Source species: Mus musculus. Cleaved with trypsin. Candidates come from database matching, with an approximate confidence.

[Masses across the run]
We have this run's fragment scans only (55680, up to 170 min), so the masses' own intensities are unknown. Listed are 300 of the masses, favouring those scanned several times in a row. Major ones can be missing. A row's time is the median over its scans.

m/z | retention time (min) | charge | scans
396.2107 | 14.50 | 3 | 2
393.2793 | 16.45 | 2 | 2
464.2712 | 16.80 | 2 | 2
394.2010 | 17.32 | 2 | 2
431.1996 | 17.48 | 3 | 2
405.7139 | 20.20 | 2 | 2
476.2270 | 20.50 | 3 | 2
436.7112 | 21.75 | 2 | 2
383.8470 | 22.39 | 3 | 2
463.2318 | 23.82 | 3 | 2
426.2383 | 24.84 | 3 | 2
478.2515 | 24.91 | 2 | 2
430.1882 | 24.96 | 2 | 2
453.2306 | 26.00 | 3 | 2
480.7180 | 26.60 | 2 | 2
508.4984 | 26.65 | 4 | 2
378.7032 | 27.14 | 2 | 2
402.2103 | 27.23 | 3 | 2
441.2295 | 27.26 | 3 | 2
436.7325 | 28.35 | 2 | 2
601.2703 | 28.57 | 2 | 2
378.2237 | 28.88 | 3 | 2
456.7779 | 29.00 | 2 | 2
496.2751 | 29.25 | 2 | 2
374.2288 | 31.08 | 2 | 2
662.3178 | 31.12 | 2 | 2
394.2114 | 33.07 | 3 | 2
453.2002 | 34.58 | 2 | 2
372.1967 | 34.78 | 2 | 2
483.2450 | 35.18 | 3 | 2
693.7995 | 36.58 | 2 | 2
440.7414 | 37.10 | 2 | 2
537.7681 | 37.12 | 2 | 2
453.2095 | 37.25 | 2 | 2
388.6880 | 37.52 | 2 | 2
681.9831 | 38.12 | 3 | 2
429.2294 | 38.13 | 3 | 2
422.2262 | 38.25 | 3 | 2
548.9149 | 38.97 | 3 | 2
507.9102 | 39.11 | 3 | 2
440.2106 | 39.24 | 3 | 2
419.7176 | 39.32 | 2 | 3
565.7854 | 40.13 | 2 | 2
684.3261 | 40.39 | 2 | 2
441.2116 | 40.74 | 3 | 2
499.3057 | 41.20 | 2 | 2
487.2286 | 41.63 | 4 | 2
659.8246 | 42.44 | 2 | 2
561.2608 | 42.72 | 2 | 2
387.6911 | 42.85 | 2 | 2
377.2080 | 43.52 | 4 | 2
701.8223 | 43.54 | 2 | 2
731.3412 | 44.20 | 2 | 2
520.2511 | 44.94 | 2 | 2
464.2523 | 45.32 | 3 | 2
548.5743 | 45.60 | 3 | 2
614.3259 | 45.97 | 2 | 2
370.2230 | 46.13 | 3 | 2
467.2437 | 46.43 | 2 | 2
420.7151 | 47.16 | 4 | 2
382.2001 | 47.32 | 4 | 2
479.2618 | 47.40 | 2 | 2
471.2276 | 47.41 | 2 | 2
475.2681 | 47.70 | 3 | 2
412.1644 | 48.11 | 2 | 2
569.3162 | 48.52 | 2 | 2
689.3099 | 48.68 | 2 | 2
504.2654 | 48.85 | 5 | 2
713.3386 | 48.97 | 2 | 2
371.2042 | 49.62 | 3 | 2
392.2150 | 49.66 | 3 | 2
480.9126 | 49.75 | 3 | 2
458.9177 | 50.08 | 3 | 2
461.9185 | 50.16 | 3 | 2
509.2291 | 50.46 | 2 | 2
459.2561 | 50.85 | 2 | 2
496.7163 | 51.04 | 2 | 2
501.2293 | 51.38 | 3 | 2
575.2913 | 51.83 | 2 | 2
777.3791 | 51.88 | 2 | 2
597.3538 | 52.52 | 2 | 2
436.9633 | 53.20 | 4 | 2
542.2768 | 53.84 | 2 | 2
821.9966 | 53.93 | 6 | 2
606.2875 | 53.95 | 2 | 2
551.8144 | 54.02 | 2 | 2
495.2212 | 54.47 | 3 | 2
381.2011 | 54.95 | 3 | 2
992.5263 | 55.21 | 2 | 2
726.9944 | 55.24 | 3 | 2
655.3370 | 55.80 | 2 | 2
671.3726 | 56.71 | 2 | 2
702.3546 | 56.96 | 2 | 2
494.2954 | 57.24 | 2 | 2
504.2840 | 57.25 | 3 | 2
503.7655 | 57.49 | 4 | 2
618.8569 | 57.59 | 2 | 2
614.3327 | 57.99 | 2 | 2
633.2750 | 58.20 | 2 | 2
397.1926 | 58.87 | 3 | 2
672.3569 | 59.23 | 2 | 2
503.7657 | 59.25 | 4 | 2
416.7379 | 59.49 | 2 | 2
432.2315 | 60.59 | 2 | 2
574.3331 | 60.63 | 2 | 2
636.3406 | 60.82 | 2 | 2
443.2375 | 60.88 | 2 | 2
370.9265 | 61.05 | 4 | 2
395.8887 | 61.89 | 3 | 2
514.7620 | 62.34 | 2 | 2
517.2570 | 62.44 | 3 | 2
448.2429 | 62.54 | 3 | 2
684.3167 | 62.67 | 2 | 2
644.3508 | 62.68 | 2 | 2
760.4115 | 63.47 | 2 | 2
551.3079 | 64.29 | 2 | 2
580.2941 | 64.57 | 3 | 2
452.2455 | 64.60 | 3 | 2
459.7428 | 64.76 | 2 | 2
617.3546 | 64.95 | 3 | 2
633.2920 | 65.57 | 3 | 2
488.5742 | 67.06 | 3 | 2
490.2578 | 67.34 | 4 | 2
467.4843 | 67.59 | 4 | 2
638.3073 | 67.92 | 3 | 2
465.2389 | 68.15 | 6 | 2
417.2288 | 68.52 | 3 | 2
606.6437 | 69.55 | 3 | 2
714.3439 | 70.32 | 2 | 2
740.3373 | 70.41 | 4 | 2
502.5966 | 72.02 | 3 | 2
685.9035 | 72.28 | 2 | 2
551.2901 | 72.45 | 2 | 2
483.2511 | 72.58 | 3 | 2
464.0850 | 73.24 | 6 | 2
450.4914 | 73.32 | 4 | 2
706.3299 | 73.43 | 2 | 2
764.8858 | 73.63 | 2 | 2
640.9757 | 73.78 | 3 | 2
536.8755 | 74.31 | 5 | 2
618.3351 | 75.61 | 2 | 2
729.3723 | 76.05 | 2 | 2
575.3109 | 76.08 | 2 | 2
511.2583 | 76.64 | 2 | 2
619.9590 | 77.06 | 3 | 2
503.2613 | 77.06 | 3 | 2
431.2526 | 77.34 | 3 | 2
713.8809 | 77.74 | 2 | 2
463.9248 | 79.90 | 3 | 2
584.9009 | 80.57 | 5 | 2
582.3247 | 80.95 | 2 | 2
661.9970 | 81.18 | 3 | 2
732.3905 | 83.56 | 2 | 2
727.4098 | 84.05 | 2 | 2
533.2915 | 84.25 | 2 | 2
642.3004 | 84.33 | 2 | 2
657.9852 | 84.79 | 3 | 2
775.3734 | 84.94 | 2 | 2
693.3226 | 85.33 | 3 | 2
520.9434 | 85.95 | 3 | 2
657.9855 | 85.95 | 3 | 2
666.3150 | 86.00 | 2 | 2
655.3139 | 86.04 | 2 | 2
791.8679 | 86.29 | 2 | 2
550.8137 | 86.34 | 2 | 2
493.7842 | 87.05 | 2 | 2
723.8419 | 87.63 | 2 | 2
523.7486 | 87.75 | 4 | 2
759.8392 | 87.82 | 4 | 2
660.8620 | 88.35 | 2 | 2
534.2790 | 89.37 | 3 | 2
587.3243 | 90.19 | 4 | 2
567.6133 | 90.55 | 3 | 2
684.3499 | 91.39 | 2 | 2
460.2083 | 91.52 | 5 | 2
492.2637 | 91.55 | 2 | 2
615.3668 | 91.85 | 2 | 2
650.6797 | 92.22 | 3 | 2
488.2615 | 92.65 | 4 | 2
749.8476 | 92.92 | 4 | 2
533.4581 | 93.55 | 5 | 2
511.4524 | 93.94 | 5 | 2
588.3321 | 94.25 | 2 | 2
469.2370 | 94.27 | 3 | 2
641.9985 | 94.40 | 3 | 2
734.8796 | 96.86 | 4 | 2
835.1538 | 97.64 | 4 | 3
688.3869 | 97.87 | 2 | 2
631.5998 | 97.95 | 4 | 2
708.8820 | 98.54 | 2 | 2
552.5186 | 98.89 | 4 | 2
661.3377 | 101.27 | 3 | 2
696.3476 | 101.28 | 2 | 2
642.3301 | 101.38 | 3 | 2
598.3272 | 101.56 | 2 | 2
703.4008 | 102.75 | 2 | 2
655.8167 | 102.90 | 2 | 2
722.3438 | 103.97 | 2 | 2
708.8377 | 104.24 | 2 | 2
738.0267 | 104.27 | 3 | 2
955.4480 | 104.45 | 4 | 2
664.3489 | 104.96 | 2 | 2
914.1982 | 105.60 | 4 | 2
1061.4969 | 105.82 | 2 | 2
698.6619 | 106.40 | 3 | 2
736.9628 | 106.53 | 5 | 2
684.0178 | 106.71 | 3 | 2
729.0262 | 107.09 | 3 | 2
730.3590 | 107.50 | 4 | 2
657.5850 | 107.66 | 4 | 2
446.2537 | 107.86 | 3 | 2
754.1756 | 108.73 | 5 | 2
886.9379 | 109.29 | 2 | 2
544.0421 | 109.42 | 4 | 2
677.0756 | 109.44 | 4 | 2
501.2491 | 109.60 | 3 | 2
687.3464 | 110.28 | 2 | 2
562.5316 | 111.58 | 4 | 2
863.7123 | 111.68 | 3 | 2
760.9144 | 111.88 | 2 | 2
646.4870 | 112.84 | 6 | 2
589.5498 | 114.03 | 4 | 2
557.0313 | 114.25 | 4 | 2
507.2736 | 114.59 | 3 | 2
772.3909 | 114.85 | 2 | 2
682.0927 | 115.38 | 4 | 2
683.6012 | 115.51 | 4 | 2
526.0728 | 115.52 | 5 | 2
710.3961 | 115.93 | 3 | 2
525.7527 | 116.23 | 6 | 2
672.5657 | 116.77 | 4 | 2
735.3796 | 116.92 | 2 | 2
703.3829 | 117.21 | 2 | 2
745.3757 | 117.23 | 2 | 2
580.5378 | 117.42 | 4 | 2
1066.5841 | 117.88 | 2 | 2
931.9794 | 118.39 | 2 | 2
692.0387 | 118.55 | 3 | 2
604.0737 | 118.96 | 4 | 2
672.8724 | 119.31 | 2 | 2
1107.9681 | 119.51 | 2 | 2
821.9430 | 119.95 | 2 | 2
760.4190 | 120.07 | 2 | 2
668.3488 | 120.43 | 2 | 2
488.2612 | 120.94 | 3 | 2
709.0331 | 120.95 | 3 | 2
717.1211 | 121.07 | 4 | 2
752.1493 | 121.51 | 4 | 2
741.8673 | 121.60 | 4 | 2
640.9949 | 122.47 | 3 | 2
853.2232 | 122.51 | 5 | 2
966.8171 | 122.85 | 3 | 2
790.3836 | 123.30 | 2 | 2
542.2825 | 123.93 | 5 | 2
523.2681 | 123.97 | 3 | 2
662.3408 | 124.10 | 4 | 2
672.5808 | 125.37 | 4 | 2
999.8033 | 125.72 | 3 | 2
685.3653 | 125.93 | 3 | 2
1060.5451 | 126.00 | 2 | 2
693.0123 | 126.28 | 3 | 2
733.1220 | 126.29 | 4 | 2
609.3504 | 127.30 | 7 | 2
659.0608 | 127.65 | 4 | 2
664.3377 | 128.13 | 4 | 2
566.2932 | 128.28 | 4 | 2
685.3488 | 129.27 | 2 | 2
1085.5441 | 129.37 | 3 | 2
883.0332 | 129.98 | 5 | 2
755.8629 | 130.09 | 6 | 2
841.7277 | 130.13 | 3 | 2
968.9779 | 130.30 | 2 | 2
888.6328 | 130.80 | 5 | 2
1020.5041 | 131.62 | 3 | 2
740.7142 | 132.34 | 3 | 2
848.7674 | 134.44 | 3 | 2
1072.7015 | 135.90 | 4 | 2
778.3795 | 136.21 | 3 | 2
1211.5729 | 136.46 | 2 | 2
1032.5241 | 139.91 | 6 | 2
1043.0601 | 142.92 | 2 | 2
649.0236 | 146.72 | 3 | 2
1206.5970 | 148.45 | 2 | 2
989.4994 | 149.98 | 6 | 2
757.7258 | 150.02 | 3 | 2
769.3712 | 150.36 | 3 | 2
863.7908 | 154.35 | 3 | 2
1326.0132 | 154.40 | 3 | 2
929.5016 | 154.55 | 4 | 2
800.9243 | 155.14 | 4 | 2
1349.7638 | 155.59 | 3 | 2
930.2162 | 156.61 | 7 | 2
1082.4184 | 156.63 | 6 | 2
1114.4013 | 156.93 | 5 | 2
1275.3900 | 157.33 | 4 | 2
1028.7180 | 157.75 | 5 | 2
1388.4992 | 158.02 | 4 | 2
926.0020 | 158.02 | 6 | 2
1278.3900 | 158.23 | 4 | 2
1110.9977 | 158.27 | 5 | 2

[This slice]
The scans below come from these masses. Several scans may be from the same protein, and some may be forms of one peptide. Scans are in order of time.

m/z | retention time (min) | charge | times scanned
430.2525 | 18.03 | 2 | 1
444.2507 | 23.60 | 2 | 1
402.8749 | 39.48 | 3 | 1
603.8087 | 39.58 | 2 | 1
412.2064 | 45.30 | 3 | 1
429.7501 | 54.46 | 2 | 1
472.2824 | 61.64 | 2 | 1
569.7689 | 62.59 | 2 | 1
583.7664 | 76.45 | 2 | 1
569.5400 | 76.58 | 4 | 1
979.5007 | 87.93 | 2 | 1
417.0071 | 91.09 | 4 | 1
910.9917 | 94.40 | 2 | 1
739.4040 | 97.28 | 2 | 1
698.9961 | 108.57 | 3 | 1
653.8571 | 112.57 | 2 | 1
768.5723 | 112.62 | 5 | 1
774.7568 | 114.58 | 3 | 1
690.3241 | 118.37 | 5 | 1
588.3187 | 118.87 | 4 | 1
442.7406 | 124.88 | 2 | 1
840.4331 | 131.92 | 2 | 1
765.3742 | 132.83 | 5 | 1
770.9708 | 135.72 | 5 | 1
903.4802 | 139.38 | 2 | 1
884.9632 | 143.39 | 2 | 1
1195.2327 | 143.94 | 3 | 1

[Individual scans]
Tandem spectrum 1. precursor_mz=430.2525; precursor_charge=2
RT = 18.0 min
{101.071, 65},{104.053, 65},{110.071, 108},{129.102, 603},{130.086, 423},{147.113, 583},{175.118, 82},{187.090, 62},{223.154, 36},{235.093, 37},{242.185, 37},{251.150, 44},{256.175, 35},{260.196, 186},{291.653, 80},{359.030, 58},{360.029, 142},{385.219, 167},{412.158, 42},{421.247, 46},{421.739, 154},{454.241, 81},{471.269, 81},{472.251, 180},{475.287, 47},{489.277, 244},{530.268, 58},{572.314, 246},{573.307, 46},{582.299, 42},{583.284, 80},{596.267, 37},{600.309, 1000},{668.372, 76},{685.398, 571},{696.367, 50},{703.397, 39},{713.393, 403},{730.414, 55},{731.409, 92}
Putative peptide: RVESQLK, probability 99%
Source protein: Aspartate aminotransferase, mitochondrial (Got2, P05202)
Interpreted peaks:
101.071 → Imm-Q
129.102 → y1-H2O
130.086 → y1-NH3
147.113 → y1
242.185 → y2-H2O
256.175 → b2
260.196 → y2
291.653 → b5-H2O++
385.219 → b3
421.247 → parent-H2O++
421.739 → parent-NH3++
454.241 → b4-H2O
472.251 → b4
475.287 → y4
572.314 → a5
582.299 → b5-H2O
583.284 → b5-NH3
600.309 → b5
685.398 → a6
696.367 → b6-NH3
703.397 → y6
713.393 → b6

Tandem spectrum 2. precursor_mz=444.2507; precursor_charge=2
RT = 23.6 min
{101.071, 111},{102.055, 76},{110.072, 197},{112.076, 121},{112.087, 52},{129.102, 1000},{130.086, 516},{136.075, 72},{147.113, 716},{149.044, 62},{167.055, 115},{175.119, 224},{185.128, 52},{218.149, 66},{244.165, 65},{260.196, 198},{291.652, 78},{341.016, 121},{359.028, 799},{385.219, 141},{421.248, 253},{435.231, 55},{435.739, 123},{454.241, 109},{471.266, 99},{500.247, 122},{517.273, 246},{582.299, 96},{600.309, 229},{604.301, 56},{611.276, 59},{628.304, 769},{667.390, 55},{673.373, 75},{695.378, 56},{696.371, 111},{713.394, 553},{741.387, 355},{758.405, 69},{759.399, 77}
Compared with scan 1, this peptide measures about 28.00 Da heavier. Shared peaks include that scan's b3, y1 and y2. Shifted by that mass: that scan's b4 to 500.247, b5 to 628.304, b6 to 741.387.
Putative peptide: RVES[+27.9949]QLK, probability 85%
Source protein: Aspartate aminotransferase, mitochondrial (Got2, P05202)
Interpreted peaks:
101.071 → Imm-Q
102.055 → Imm-E
112.087 → Imm-R-NH3
129.102 → y1-H2O
130.086 → y1-NH3
147.113 → y1
260.196 → y2
385.219 → b3
435.739 → parent-NH3++
500.247 → b4
600.309 → a5
611.276 → b5-NH3
628.304 → b5
713.394 → a6
741.387 → b6

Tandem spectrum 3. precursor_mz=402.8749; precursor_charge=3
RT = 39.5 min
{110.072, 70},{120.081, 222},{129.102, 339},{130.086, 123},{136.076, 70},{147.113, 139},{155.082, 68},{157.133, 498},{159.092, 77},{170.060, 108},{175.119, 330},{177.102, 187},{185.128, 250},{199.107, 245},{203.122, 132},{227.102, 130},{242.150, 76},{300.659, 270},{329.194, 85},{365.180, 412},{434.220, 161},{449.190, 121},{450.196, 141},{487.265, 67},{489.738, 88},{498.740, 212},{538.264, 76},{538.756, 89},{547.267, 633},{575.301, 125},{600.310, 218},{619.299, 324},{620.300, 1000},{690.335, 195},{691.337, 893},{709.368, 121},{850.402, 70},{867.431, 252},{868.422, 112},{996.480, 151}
Putative peptide: IPESFRENSK, probability 90%
Source protein: Stomatin (Stom, P54116)
Interpreted peaks:
120.081 → Imm-F
129.102 → y1-H2O
130.086 → y1-NH3
147.113 → y1
365.180 → y9+++
434.220 → y7++
489.738 → y8-H2O++
498.740 → y8++
538.264 → y9-H2O++
538.756 → y9-NH3++
547.267 → y9++
850.402 → y7-NH3
867.431 → y7
996.480 → y8
Probably mixed in: IAGLC[+57.0215]NR [z=2] - y1 175.119, b2 185.128, b3 242.150, y3 449.190, y5 619.299, y6 690.335

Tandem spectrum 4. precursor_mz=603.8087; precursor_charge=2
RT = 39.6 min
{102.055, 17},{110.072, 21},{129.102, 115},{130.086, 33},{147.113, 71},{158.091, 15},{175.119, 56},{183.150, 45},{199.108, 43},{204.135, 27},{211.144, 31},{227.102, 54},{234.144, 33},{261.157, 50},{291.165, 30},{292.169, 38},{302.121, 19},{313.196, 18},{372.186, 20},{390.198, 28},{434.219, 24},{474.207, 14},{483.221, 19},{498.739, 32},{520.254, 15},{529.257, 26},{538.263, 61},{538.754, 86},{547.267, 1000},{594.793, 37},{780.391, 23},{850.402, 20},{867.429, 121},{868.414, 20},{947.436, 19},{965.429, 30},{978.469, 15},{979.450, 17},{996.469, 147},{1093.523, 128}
Same neutral mass as scan 3, in a different charge state and at about the same time. The peaks in common include scan 3's y1, y7, y7++, y8, y8++ and y9++.
Putative peptide: IPESFRENSK, probability 99%
Source protein: Stomatin (Stom, P54116)
Interpreted peaks:
102.055 → Imm-E
129.102 → y1-H2O
130.086 → y1-NH3
147.113 → y1
183.150 → a2
199.108 → int PE-CO
211.144 → b2
227.102 → int PE
234.144 → y2
434.219 → y7++
498.739 → y8++
538.263 → y9-H2O++
538.754 → y9-NH3++
547.267 → y9++
780.391 → y6
850.402 → y7-NH3
867.429 → y7
978.469 → y8-H2O
979.450 → y8-NH3
996.469 → y8
1093.523 → y9

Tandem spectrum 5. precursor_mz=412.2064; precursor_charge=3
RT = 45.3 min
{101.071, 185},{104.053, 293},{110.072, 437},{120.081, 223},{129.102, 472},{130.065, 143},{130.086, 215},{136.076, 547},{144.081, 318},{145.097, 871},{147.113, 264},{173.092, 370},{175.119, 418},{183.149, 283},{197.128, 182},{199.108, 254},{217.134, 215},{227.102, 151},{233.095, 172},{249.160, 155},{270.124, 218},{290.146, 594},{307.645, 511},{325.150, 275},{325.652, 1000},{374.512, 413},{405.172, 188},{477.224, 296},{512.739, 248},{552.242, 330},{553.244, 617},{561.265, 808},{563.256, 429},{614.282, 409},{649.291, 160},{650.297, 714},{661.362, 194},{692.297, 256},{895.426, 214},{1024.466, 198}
Relative to scan 3, this peptide measures about 27.99 Da heavier. The peaks in common include that scan's y1. Shifted by that mass, divided by the ion's charge: that scan's y7 to 895.426, y8 to 1024.466, y8++ to 512.739, y9++ to 561.265, y9+++ to 374.512.
Putative peptide: IPES[+27.9949]FRENSK, probability 50%; IPESFRENS[+27.9949]K, probability 35%
Source protein: Stomatin (Stom, P54116)
Interpreted peaks for the leading candidate:
120.081 → Imm-F
129.102 → y1-H2O
130.086 → y1-NH3
147.113 → y1
183.149 → a2
374.512 → y9+++
512.739 → y8++
561.265 → y9++
895.426 → y7
1024.466 → y8

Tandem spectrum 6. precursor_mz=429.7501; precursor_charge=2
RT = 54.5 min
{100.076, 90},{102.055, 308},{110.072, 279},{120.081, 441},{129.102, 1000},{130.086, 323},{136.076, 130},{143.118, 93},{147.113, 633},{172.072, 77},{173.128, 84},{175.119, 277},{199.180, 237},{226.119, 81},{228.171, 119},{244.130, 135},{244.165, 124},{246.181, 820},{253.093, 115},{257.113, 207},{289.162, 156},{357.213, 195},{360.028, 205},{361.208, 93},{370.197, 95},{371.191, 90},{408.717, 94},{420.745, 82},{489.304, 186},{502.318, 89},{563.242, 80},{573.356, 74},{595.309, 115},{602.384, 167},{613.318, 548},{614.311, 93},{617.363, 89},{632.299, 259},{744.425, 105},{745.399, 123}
Putative peptide: [+27.9949]-VEIKDVK, probability 90%
Source protein: Stomatin (Stom, P54116)
Interpreted peaks:
100.076 → a1
102.055 → Imm-E
129.102 → y1-H2O
130.086 → y1-NH3
147.113 → y1
228.171 → y2-H2O
244.130 → int KD
246.181 → y2
257.113 → b2
357.213 → y6-H2O++
361.208 → y3
370.197 → b3
420.745 → parent-H2O++
489.304 → y4
595.309 → b5-H2O
602.384 → y5
613.318 → b5

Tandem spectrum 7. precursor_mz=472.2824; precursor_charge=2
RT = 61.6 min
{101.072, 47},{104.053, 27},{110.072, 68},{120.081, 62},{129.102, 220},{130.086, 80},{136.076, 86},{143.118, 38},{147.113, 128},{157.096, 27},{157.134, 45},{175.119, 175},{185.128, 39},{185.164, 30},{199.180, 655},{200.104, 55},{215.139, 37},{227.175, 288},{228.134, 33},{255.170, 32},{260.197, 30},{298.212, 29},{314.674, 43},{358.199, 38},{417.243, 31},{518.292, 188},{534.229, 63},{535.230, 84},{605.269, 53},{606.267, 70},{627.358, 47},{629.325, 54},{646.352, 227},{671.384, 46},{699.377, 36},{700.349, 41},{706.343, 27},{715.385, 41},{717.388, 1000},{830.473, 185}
Putative peptide: LLAQTT[+27.9949]LR, probability 80%; LLAQT[+27.9949]TLR, probability 5%
Source protein: Stomatin (Stom, P54116) (or a close relative)
Interpreted peaks for the leading candidate:
101.072 → Imm-Q
157.134 → int LA-CO
175.119 → y1
185.128 → int LA
199.180 → a2
200.104 → int AQ
227.175 → b2
298.212 → b3
314.674 → y5-H2O++
417.243 → y3
518.292 → y4
629.325 → y5-NH3
646.352 → y5
699.377 → y6-H2O
717.388 → y6
830.473 → y7

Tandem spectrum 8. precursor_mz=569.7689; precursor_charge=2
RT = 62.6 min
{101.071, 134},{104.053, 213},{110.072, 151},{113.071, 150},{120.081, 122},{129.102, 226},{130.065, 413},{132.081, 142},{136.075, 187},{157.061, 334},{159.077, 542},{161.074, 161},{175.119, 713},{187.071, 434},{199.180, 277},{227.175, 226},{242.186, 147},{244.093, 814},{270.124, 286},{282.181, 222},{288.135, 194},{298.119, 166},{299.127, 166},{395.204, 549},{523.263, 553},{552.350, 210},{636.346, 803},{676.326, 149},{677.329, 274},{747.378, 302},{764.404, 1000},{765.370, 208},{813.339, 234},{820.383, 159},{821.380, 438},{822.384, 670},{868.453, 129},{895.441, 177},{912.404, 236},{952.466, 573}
Putative peptide: DAGMQLQGYR, probability 99%
Source protein: Aspartate aminotransferase, mitochondrial (Got2, P05202)
Interpreted peaks:
101.071 → Imm-Q
104.053 → Imm-M
136.075 → Imm-Y
159.077 → a2
175.119 → y1
187.071 → b2
244.093 → b3
395.204 → y3
523.263 → y4
636.346 → y5
747.378 → y6-NH3
764.404 → y6
895.441 → y7
952.466 → y8

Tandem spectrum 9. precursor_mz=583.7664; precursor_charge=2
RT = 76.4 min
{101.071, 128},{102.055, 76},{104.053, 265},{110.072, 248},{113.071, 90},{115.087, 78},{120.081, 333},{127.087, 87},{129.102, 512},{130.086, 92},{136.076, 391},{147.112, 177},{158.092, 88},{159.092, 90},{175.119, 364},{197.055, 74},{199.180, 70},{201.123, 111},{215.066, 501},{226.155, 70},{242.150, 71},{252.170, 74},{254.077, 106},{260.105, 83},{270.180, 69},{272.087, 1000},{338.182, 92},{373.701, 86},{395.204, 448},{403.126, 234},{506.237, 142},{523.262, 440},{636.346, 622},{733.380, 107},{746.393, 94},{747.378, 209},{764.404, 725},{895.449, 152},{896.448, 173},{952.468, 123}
Against scan 8, this peptide measures about 27.99 Da heavier. Recurring here: that scan's y1, y3, y4, y5, y6, y7 and y8. Moved by the same mass: scan 8's b2 to 215.066, b3 to 272.087.
Putative peptide: [+27.9949]-DAGMQLQGYR, probability 85%
Source protein: Aspartate aminotransferase, mitochondrial (Got2, P05202)
Interpreted peaks:
101.071 → Imm-Q
104.053 → Imm-M
136.076 → Imm-Y
158.092 → y1-NH3
175.119 → y1
197.055 → b2-H2O
215.066 → b2
242.150 → int QL
254.077 → b3-H2O
260.105 → int MQ
272.087 → b3
338.182 → y2
395.204 → y3
403.126 → b4
506.237 → y4-NH3
523.262 → y4
636.346 → y5
747.378 → y6-NH3
764.404 → y6
895.449 → y7
896.448 → y7 isotope
952.468 → y8

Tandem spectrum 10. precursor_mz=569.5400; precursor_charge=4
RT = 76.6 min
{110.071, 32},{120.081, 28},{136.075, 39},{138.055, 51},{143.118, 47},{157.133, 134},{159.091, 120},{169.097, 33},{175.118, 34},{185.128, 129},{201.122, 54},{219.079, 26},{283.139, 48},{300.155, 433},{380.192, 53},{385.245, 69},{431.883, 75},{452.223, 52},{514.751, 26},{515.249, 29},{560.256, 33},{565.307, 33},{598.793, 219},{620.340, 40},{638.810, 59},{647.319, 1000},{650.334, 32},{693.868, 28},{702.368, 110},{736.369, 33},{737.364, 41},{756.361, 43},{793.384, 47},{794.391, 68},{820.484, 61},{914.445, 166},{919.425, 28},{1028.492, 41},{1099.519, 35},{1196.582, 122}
Putative peptide: unidentified
Part of the spectrum fits: IADLPPANPDHIGGYR [z=3] - y1 175.118, b2 185.128, b3 300.155, y4 452.223, y5 565.307, y6 702.368, y8 914.445, y9 1028.492, y11 1196.582

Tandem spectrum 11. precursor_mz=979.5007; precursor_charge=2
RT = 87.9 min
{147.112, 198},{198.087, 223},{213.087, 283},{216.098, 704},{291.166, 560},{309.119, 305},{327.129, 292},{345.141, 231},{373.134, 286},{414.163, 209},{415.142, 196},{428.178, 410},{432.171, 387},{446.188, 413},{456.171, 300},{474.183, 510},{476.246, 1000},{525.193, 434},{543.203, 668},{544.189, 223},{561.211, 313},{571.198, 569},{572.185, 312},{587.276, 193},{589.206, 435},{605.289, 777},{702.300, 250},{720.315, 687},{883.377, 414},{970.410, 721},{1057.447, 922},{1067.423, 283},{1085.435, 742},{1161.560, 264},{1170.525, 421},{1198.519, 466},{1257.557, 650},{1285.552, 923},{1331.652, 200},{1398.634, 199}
Putative peptide: VQNATLAVANITNADS[+27.9949]ATR, probability 20%; VQNATLAVANITNADSAT[+27.9949]R, probability 10%; VQNATLAVANIT[+27.9949]NADSATR, probability 10%
Source protein: Stomatin (Stom, P54116), if the peptide is right
Interpreted peaks for the leading candidate:
1161.560 → y11
1331.652 → y13

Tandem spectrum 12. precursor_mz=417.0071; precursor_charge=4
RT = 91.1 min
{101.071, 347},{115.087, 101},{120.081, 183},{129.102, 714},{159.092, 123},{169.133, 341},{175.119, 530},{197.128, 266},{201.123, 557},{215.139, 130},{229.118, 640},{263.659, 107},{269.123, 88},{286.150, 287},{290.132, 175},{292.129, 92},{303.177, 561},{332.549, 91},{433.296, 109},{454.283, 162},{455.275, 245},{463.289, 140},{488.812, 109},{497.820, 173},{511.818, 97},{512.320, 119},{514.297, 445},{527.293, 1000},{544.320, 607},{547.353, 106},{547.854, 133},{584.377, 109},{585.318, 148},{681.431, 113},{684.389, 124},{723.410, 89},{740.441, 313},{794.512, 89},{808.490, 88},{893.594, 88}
Putative peptide: VEIKDVKLPVQLQR, probability 99%
Source protein: Stomatin (Stom, P54116)
Interpreted peaks:
101.071 → Imm-Q
169.133 → int PV-CO
175.119 → y1
197.128 → int PV
201.123 → a2
229.118 → b2
286.150 → y2-NH3
303.177 → y2
454.283 → b8-H2O++
463.289 → b8++
511.818 → b9++
512.320 → b9++ isotope
527.293 → y4-NH3
544.320 → y4
585.318 → b5
684.389 → b6
723.410 → y6-NH3
740.441 → y6

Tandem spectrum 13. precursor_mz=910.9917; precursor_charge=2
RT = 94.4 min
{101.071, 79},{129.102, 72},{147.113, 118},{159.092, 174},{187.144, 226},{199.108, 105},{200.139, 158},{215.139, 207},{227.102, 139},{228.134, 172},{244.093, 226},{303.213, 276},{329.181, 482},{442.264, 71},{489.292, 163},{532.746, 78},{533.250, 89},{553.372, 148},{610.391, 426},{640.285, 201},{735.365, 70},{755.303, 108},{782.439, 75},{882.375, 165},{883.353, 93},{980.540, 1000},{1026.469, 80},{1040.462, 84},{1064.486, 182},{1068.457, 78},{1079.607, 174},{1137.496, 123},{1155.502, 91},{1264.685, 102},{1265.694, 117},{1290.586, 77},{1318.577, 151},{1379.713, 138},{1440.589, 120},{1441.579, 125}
Putative peptide: unassigned

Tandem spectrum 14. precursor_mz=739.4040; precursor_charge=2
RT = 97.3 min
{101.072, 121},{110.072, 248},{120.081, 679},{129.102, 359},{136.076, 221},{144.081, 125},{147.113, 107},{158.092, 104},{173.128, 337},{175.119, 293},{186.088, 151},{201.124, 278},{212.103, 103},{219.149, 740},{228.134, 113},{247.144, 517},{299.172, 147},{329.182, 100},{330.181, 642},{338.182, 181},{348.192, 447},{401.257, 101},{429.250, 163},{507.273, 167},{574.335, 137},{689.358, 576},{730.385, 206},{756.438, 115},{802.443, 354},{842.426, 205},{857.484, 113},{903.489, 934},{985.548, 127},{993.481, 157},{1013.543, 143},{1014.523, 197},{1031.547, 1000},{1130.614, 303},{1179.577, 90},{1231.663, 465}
Putative peptide: FVTVQTIS[+27.9949]GTGALR, probability 85%
Source protein: Aspartate aminotransferase, mitochondrial (Got2, P05202)
Interpreted peaks:
101.072 → Imm-Q
120.081 → Imm-F
158.092 → y1-NH3
173.128 → int VT-CO
175.119 → y1
201.124 → int VT
219.149 → a2
228.134 → int VQ
247.144 → b2
329.182 → int TVQ
330.181 → b3-H2O
348.192 → b3
429.250 → b4-H2O
507.273 → y10-H2O++
574.335 → y6
689.358 → y7
802.443 → y8
903.489 → y9
1013.543 → y10-H2O
1014.523 → y10-NH3
1031.547 → y10
1130.614 → y11
1231.663 → y12

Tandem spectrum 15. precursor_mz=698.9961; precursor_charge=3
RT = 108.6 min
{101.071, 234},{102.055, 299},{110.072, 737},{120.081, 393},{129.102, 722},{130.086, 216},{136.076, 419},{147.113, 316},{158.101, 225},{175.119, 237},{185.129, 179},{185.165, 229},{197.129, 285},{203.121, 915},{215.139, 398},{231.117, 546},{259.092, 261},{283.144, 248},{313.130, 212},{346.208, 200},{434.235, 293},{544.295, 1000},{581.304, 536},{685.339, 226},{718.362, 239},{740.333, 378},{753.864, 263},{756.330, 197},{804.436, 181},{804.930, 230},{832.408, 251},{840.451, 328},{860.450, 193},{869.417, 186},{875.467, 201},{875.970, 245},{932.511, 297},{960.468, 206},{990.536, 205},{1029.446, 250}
Putative peptide: [+27.9949]-HFIEQGINVC[+57.0215]LC[+57.0215]QSYAK, probability 40%
Source protein: Aspartate aminotransferase, mitochondrial (Got2, P05202), if the peptide is right
Interpreted peaks:
101.071 → Imm-Q
102.055 → Imm-E
110.072 → Imm-H
120.081 → Imm-F
129.102 → y1-H2O
130.086 → y1-NH3
136.076 → Imm-Y
147.113 → y1
313.130 → b2
740.333 → b6
756.330 → y6
869.417 → y7
1029.446 → y8

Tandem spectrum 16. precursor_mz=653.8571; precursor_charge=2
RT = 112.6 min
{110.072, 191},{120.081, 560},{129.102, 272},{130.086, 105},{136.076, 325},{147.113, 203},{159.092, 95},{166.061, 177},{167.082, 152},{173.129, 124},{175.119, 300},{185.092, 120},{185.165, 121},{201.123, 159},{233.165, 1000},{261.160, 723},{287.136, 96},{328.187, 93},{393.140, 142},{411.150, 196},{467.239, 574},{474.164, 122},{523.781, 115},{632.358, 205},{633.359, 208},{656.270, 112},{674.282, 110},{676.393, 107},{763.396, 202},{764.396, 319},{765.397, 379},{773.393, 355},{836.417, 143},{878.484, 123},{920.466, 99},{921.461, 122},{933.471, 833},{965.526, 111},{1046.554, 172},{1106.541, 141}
Putative peptide: FILPC[+57.0215]TDSLIK, probability 99%
Source protein: Stomatin (Stom, P54116)
Interpreted peaks:
120.081 → Imm-F
129.102 → y1-H2O
130.086 → y1-NH3
147.113 → y1
173.129 → int SL-CO
201.123 → int SL
233.165 → a2
261.160 → b2
467.239 → y8++
474.164 → int PC[+57.0215]TD
523.781 → y9++
674.282 → int PC[+57.0215]TDSL
676.393 → y6
836.417 → y7
933.471 → y8
1046.554 → y9

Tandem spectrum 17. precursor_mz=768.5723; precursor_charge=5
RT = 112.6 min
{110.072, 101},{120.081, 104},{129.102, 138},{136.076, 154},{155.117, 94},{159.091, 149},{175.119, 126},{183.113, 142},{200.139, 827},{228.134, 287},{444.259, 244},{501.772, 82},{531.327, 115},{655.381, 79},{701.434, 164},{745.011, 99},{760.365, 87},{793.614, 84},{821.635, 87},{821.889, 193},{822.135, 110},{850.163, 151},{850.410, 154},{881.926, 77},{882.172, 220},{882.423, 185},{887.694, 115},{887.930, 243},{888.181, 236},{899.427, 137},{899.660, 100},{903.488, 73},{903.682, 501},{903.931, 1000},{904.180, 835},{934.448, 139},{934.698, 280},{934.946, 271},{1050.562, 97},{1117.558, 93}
Putative peptide: NLSQILSDREEIAHHM[+15.9949]QSTLDDATDDWGIKVER, probability 90%
Source protein: Stomatin (Stom, P54116)
Interpreted peaks:
110.072 → Imm-H
159.091 → Imm-W
175.119 → y1
200.139 → a2
228.134 → b2
444.259 → y7++
501.772 → y8++
531.327 → y4
701.434 → y6
745.011 → y19+++
760.365 → y13++
1117.558 → y9

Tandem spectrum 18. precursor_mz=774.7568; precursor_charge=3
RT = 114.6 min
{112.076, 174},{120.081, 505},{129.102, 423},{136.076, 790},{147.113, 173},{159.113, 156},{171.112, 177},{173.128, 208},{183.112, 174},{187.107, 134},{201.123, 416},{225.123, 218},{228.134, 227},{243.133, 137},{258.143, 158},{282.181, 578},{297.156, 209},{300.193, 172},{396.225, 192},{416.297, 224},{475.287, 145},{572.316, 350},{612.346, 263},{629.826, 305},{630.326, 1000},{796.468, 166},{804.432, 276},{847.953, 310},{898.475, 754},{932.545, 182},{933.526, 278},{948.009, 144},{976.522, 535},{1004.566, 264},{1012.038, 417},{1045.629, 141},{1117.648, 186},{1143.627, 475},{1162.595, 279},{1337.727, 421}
Putative peptide: ISVAGVTSGNVGYLAHAIHQVTK, probability 99%
Source protein: Aspartate aminotransferase, mitochondrial (Got2, P05202)
Interpreted peaks:
129.102 → y1-H2O
136.076 → Imm-Y
147.113 → y1
159.113 → int SV-CO
171.112 → int VA
173.128 → a2
183.112 → b2-H2O
187.107 → int SV
201.123 → b2
228.134 → int QV
258.143 → int SVA
282.181 → b3-H2O
300.193 → b3
475.287 → y4
612.346 → y5
796.468 → y7
804.432 → y15++
847.953 → y16++
898.475 → y17++
933.526 → y8
948.009 → y18++
976.522 → y19++
1004.566 → y9
1012.038 → y20++
1117.648 → y10
1337.727 → y12

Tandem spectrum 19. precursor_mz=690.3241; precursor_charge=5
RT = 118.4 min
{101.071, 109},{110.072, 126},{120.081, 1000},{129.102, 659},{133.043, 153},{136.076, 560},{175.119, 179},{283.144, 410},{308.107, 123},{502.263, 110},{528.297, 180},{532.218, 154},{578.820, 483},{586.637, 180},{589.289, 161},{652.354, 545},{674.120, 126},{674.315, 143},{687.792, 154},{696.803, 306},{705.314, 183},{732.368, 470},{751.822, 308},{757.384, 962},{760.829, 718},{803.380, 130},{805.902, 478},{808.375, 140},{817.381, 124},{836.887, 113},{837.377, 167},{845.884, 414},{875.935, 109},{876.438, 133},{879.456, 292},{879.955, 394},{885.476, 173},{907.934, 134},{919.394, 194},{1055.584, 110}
Putative peptide: EGSSHNWQHITDQIGM[+15.9949]FC[+57.0215]FTGLKPEQVER, probability 90%
Source protein: Aspartate aminotransferase, mitochondrial (Got2, P05202)
Interpreted peaks:
101.071 → Imm-Q
110.072 → Imm-H
120.081 → Imm-F
133.043 → Imm-C(cam)
175.119 → y1
308.107 → int FC[+57.0215]
528.297 → y9++
532.218 → b9++
578.820 → y10++
652.354 → y11++
687.792 → b12-H2O++
696.803 → b12++
732.368 → y12++
751.822 → b13-H2O++
757.384 → y6
760.829 → b13++
805.902 → y13++
808.375 → b14-H2O++
817.381 → b14++
836.887 → b15-H2O++
837.377 → b15-NH3++
845.884 → b15++
875.935 → y15-CH4SO++
876.438 → y15-CH4SO++ isotope
885.476 → y7
907.934 → y15++
919.394 → b16++
1055.584 → y9

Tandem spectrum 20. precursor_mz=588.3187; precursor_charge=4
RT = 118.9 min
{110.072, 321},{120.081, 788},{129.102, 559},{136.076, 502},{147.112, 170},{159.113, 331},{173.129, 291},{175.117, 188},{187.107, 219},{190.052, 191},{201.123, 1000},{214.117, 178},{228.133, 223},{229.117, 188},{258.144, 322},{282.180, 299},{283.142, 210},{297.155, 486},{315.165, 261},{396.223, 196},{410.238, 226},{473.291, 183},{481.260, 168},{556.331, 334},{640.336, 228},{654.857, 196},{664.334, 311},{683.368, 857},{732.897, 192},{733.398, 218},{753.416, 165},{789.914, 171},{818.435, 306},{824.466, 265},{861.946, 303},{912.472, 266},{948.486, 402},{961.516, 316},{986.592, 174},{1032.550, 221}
Relative to scan 18, the neutral mass is about 28.00 Da heavier. Recurring here: that scan's b2 and y1. Shifted by that mass, divided by the ion's charge: scan 18's y5 to 640.336, y7 to 824.466, y8 to 961.516, y9 to 1032.550, y15++ to 818.435.
Putative peptide: ISVAGVTSGNVGYLAHAIHQVT[+27.9949]K, probability 85%
Source protein: Aspartate aminotransferase, mitochondrial (Got2, P05202)
Interpreted peaks:
110.072 → Imm-H
129.102 → y1-H2O
136.076 → Imm-Y
147.112 → y1
159.113 → int SV-CO
173.129 → a2
187.107 → int SV
201.123 → b2
214.117 → y5+++
228.133 → int QV
229.117 → int VT[+27.9949]
258.144 → y2-H2O
282.180 → b3-H2O
315.165 → int SVAG
410.238 → b5-H2O
481.260 → y8++
640.336 → y5
654.857 → y11++
683.368 → y12++
732.897 → y13++
733.398 → y13++ isotope
753.416 → y6
789.914 → y14++
818.435 → y15++
824.466 → y7
861.946 → y16++
912.472 → y17++
961.516 → y8
1032.550 → y9

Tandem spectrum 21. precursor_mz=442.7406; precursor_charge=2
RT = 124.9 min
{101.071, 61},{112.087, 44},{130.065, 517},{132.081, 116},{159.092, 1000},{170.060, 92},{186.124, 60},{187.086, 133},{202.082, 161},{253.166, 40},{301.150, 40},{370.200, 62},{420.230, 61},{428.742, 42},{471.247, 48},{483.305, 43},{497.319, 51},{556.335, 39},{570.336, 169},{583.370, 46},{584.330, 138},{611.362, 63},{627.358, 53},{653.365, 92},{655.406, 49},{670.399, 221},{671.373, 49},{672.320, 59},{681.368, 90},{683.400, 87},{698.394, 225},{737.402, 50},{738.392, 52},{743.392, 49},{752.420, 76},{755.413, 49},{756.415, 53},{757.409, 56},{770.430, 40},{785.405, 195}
Putative peptide: WGAGPALGR, probability 65%
Source protein: CD70 antigen (Cd70, O55237), if the peptide is right
Interpreted peaks:
112.087 → Imm-R-NH3
159.092 → Imm-W
570.336 → y6
681.368 → y8-NH3
698.394 → y8

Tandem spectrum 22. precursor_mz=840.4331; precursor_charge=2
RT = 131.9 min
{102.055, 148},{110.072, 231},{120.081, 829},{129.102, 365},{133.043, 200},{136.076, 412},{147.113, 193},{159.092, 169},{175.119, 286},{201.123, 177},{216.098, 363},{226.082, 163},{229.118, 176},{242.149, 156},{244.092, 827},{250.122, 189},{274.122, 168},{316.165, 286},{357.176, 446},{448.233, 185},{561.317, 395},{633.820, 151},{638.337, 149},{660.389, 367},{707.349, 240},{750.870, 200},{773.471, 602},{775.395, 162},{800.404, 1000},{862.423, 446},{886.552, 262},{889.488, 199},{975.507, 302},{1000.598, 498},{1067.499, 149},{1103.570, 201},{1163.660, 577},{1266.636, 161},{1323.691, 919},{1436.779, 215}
Putative peptide: NEIC[+57.0215]YNILVLC[+57.0215]LR, probability 99%
Source protein: Atypical kinase COQ8A, mitochondrial (Coq8a, Q60936)
Interpreted peaks:
102.055 → Imm-E
133.043 → Imm-C(cam)
136.076 → Imm-Y
175.119 → y1
216.098 → a2
226.082 → b2-H2O
244.092 → b2
274.122 → int IC[+57.0215]
357.176 → b3
448.233 → y3
561.317 → y4
660.389 → y5
773.471 → y6
886.552 → y7
1000.598 → y8
1163.660 → y9
1323.691 → y10
1436.779 → y11

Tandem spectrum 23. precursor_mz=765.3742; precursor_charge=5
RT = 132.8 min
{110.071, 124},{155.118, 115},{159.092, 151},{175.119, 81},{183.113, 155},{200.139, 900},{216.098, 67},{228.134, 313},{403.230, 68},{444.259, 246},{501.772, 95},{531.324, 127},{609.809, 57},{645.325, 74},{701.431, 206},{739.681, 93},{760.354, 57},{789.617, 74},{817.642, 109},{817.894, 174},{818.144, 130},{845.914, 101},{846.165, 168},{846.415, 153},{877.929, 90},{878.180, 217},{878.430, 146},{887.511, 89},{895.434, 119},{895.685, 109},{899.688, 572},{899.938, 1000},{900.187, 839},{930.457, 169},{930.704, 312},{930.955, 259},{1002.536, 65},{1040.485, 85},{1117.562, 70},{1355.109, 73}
Relative to scan 17, this peptide measures about 15.99 Da lighter. Recurring here: that scan's b2, y1, y4, y6, y7++, y8++, y9 and y13++. Shifted by that mass, divided by the ion's charge: scan 17's y19+++ to 739.681.
Putative peptide: NLSQILSDREEIAHHMQSTLDDATDDWGIKVER, probability 90%
Source protein: Stomatin (Stom, P54116)
Interpreted peaks:
110.071 → Imm-H
159.092 → Imm-W
175.119 → y1
200.139 → a2
228.134 → b2
403.230 → y3
444.259 → y7++
501.772 → y8++
531.324 → y4
609.809 → y10++
645.325 → y11++
701.431 → y6
739.681 → y19+++
760.354 → y13++
887.511 → y7
1002.536 → y8
1040.485 → y18++
1117.562 → y9

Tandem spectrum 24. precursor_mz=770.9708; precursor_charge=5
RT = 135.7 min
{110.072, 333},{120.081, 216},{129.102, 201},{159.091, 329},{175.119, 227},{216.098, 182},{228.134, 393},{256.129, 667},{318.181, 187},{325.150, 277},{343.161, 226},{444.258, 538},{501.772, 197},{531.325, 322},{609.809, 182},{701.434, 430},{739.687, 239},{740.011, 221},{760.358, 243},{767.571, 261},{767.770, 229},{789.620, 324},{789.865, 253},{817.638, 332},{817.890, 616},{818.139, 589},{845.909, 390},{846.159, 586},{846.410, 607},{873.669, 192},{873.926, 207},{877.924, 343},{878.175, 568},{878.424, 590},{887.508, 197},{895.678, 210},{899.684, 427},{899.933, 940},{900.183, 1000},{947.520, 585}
Putative peptide: [+27.9949]-NLSQILSDREEIAHHMQSTLDDATDDWGIKVER, probability 35%
Source protein: Stomatin (Stom, P54116), if the peptide is right
Interpreted peaks:
110.072 → Imm-H
159.091 → Imm-W
175.119 → y1
228.134 → a2
256.129 → b2
325.150 → b3-H2O
343.161 → b3
444.258 → y7++
501.772 → y8++
531.325 → y4
609.809 → y10++
701.434 → y6
739.687 → y19+++
760.358 → y13++
767.571 → parent-NH3^5
767.770 → parent-NH3^5 isotope
877.924 → b15-NH3++
878.424 → b23+++
887.508 → y7

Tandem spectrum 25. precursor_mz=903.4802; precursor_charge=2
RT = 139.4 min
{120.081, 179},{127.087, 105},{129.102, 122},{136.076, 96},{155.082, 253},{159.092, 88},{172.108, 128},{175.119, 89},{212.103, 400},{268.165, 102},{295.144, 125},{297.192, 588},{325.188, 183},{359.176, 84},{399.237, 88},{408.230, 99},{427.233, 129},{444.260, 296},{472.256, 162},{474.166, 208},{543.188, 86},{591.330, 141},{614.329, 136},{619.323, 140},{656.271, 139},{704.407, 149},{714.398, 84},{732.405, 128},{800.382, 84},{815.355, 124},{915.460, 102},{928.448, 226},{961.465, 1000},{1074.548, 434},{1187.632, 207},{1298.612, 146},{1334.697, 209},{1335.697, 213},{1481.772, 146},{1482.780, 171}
Putative peptide: GPGLFFILPC[+57.0215]TDS[+27.9949]LIK, probability 25%; GPGLFFILPC[+57.0215]T[+27.9949]DSLIK, probability 15%
Source protein: Stomatin (Stom, P54116), if the peptide is right
Interpreted peaks for the leading candidate:
120.081 → Imm-F
127.087 → a2
129.102 → y1-H2O
155.082 → b2
212.103 → b3
268.165 → int PGL
295.144 → int FF
297.192 → a4
325.188 → b4
408.230 → int LFF
444.260 → a5
472.256 → b5
474.166 → int PC[+57.0215]TD
591.330 → a6
619.323 → b6
714.398 → b7-H2O
732.405 → b7
961.465 → y8
1074.548 → y9
1187.632 → y10
1334.697 → y11
1335.697 → y11 isotope
1481.772 → y12
1482.780 → y12 isotope

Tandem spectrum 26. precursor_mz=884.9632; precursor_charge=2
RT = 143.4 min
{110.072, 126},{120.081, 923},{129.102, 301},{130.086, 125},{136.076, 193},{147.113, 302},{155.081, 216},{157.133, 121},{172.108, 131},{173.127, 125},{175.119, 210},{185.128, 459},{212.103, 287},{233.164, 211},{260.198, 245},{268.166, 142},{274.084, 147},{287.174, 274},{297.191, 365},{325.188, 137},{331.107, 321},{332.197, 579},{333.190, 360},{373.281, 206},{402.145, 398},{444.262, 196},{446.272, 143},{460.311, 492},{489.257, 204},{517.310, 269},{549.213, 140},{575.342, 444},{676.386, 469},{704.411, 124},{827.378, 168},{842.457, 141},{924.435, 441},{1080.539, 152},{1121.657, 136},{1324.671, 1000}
Putative peptide: GPGLFFILPC[+47.9847]TDSLIK, probability 90%
Source protein: Stomatin (Stom, P54116)
Interpreted peaks:
120.081 → Imm-F
129.102 → y1-H2O
130.086 → y1-NH3
147.113 → y1
155.081 → b2
212.103 → b3
260.198 → y2
268.166 → int PGL
297.191 → a4
325.188 → b4
373.281 → y3
460.311 → y4
575.342 → y5
676.386 → y6
827.378 → y7
924.435 → y8

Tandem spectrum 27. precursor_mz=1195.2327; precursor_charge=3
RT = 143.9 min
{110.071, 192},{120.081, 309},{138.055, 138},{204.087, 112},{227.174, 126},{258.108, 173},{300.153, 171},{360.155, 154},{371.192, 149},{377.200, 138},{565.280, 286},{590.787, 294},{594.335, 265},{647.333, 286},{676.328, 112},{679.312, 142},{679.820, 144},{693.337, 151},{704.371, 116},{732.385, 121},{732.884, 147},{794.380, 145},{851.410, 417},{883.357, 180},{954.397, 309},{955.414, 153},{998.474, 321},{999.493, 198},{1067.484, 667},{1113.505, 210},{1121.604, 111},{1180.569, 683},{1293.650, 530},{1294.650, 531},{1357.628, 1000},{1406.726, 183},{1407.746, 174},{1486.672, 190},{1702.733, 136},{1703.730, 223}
Putative peptide: AMEDAHLDAILILGEAFASEEPFDFGTQSTTEK, probability 99%
Source protein: Atypical kinase COQ8A, mitochondrial (Coq8a, Q60936)
Interpreted peaks:
110.071 → Imm-H
120.081 → Imm-F
227.174 → int IL
258.108 → int GEA
300.153 → int LDA
360.155 → int PFD
371.192 → int LGEA
377.200 → y3
565.280 → y5
590.787 → b11++
647.333 → b12++
676.328 → y6-NH3
679.312 → y12++
693.337 → y6
732.385 → b14++
732.884 → b14++ isotope
794.380 → y7
851.410 → y8
883.357 → b8
954.397 → b9
998.474 → y9
1067.484 → b10
1113.505 → y10
1180.569 → b11
1293.650 → b12
1294.650 → b12 isotope
1357.628 → y12
1406.726 → b13
1486.672 → y13
1702.733 → y15
1703.730 → y15 isotope

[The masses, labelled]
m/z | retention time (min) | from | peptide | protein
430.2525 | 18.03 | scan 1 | RVESQLK | Got2
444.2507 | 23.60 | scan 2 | RVES[+27.9949]QLK | Got2
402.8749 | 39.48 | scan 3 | IPESFRENSK | Stom
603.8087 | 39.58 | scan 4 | IPESFRENSK | Stom
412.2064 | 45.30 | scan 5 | IPES[+27.9949]FRENSK (site uncertain) | Stom
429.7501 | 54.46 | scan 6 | [+27.9949]-VEIKDVK | Stom
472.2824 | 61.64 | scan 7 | LLAQTT[+27.9949]LR (site uncertain) | Stom (or a close relative)
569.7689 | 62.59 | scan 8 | DAGMQLQGYR | Got2
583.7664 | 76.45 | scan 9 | [+27.9949]-DAGMQLQGYR | Got2
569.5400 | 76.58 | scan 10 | unlabelled | -
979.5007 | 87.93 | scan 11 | VQNATLAVANITNADS[+27.9949]ATR (only a guess) | Stom, if the peptide is right
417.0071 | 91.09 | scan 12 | VEIKDVKLPVQLQR | Stom
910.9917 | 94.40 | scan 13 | unlabelled | -
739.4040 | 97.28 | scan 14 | FVTVQTIS[+27.9949]GTGALR | Got2
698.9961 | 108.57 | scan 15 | [+27.9949]-HFIEQGINVC[+57.0215]LC[+57.0215]QSYAK (only a guess) | Got2, if the peptide is right
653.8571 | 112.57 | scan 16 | FILPC[+57.0215]TDSLIK | Stom
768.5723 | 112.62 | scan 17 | NLSQILSDREEIAHHM[+15.9949]QSTLDDATDDWGIKVER | Stom
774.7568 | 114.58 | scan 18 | ISVAGVTSGNVGYLAHAIHQVTK | Got2
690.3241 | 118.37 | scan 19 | EGSSHNWQHITDQIGM[+15.9949]FC[+57.0215]FTGLKPEQVER | Got2
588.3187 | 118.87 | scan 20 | ISVAGVTSGNVGYLAHAIHQVT[+27.9949]K | Got2
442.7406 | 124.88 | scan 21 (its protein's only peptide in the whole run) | WGAGPALGR (uncertain) | Cd70, if the peptide is right (rests on one peptide)
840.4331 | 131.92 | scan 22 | NEIC[+57.0215]YNILVLC[+57.0215]LR | Coq8a
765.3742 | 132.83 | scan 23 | NLSQILSDREEIAHHMQSTLDDATDDWGIKVER | Stom
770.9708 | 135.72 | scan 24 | [+27.9949]-NLSQILSDREEIAHHMQSTLDDATDDWGIKVER (only a guess) | Stom, if the peptide is right
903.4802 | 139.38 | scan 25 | GPGLFFILPC[+57.0215]TDS[+27.9949]LIK (only a guess) | Stom, if the peptide is right
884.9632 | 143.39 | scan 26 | GPGLFFILPC[+47.9847]TDSLIK | Stom
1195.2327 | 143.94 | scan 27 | AMEDAHLDAILILGEAFASEEPFDFGTQSTTEK | Coq8a

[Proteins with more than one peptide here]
- Scans 1, 2, 8, 9, 14, 18, 19 and 20: 5 peptides of Aspartate aminotransferase, mitochondrial (Got2, P05202). These scans cover residues 126-139, 171-180, 303-309, 365-393 and 408-430 of its 430 residues. Scan 15 may belong here too.
- Scans 3, 4, 5, 6, 7, 12, 16, 17, 23 and 26: 7 peptides of Stomatin (Stom, P54116). These scans cover residues 15-24, 78-93, 145-152 and 159-205 of its 284 residues. 1 of the peptides could also come from a close relative. Scans 11, 24 and 25 may belong here too.
- Scans 22 and 27: 2 peptides of Atypical kinase COQ8A, mitochondrial (Coq8a, Q60936). These scans cover residues 462-474 and 551-583 of its 645 residues.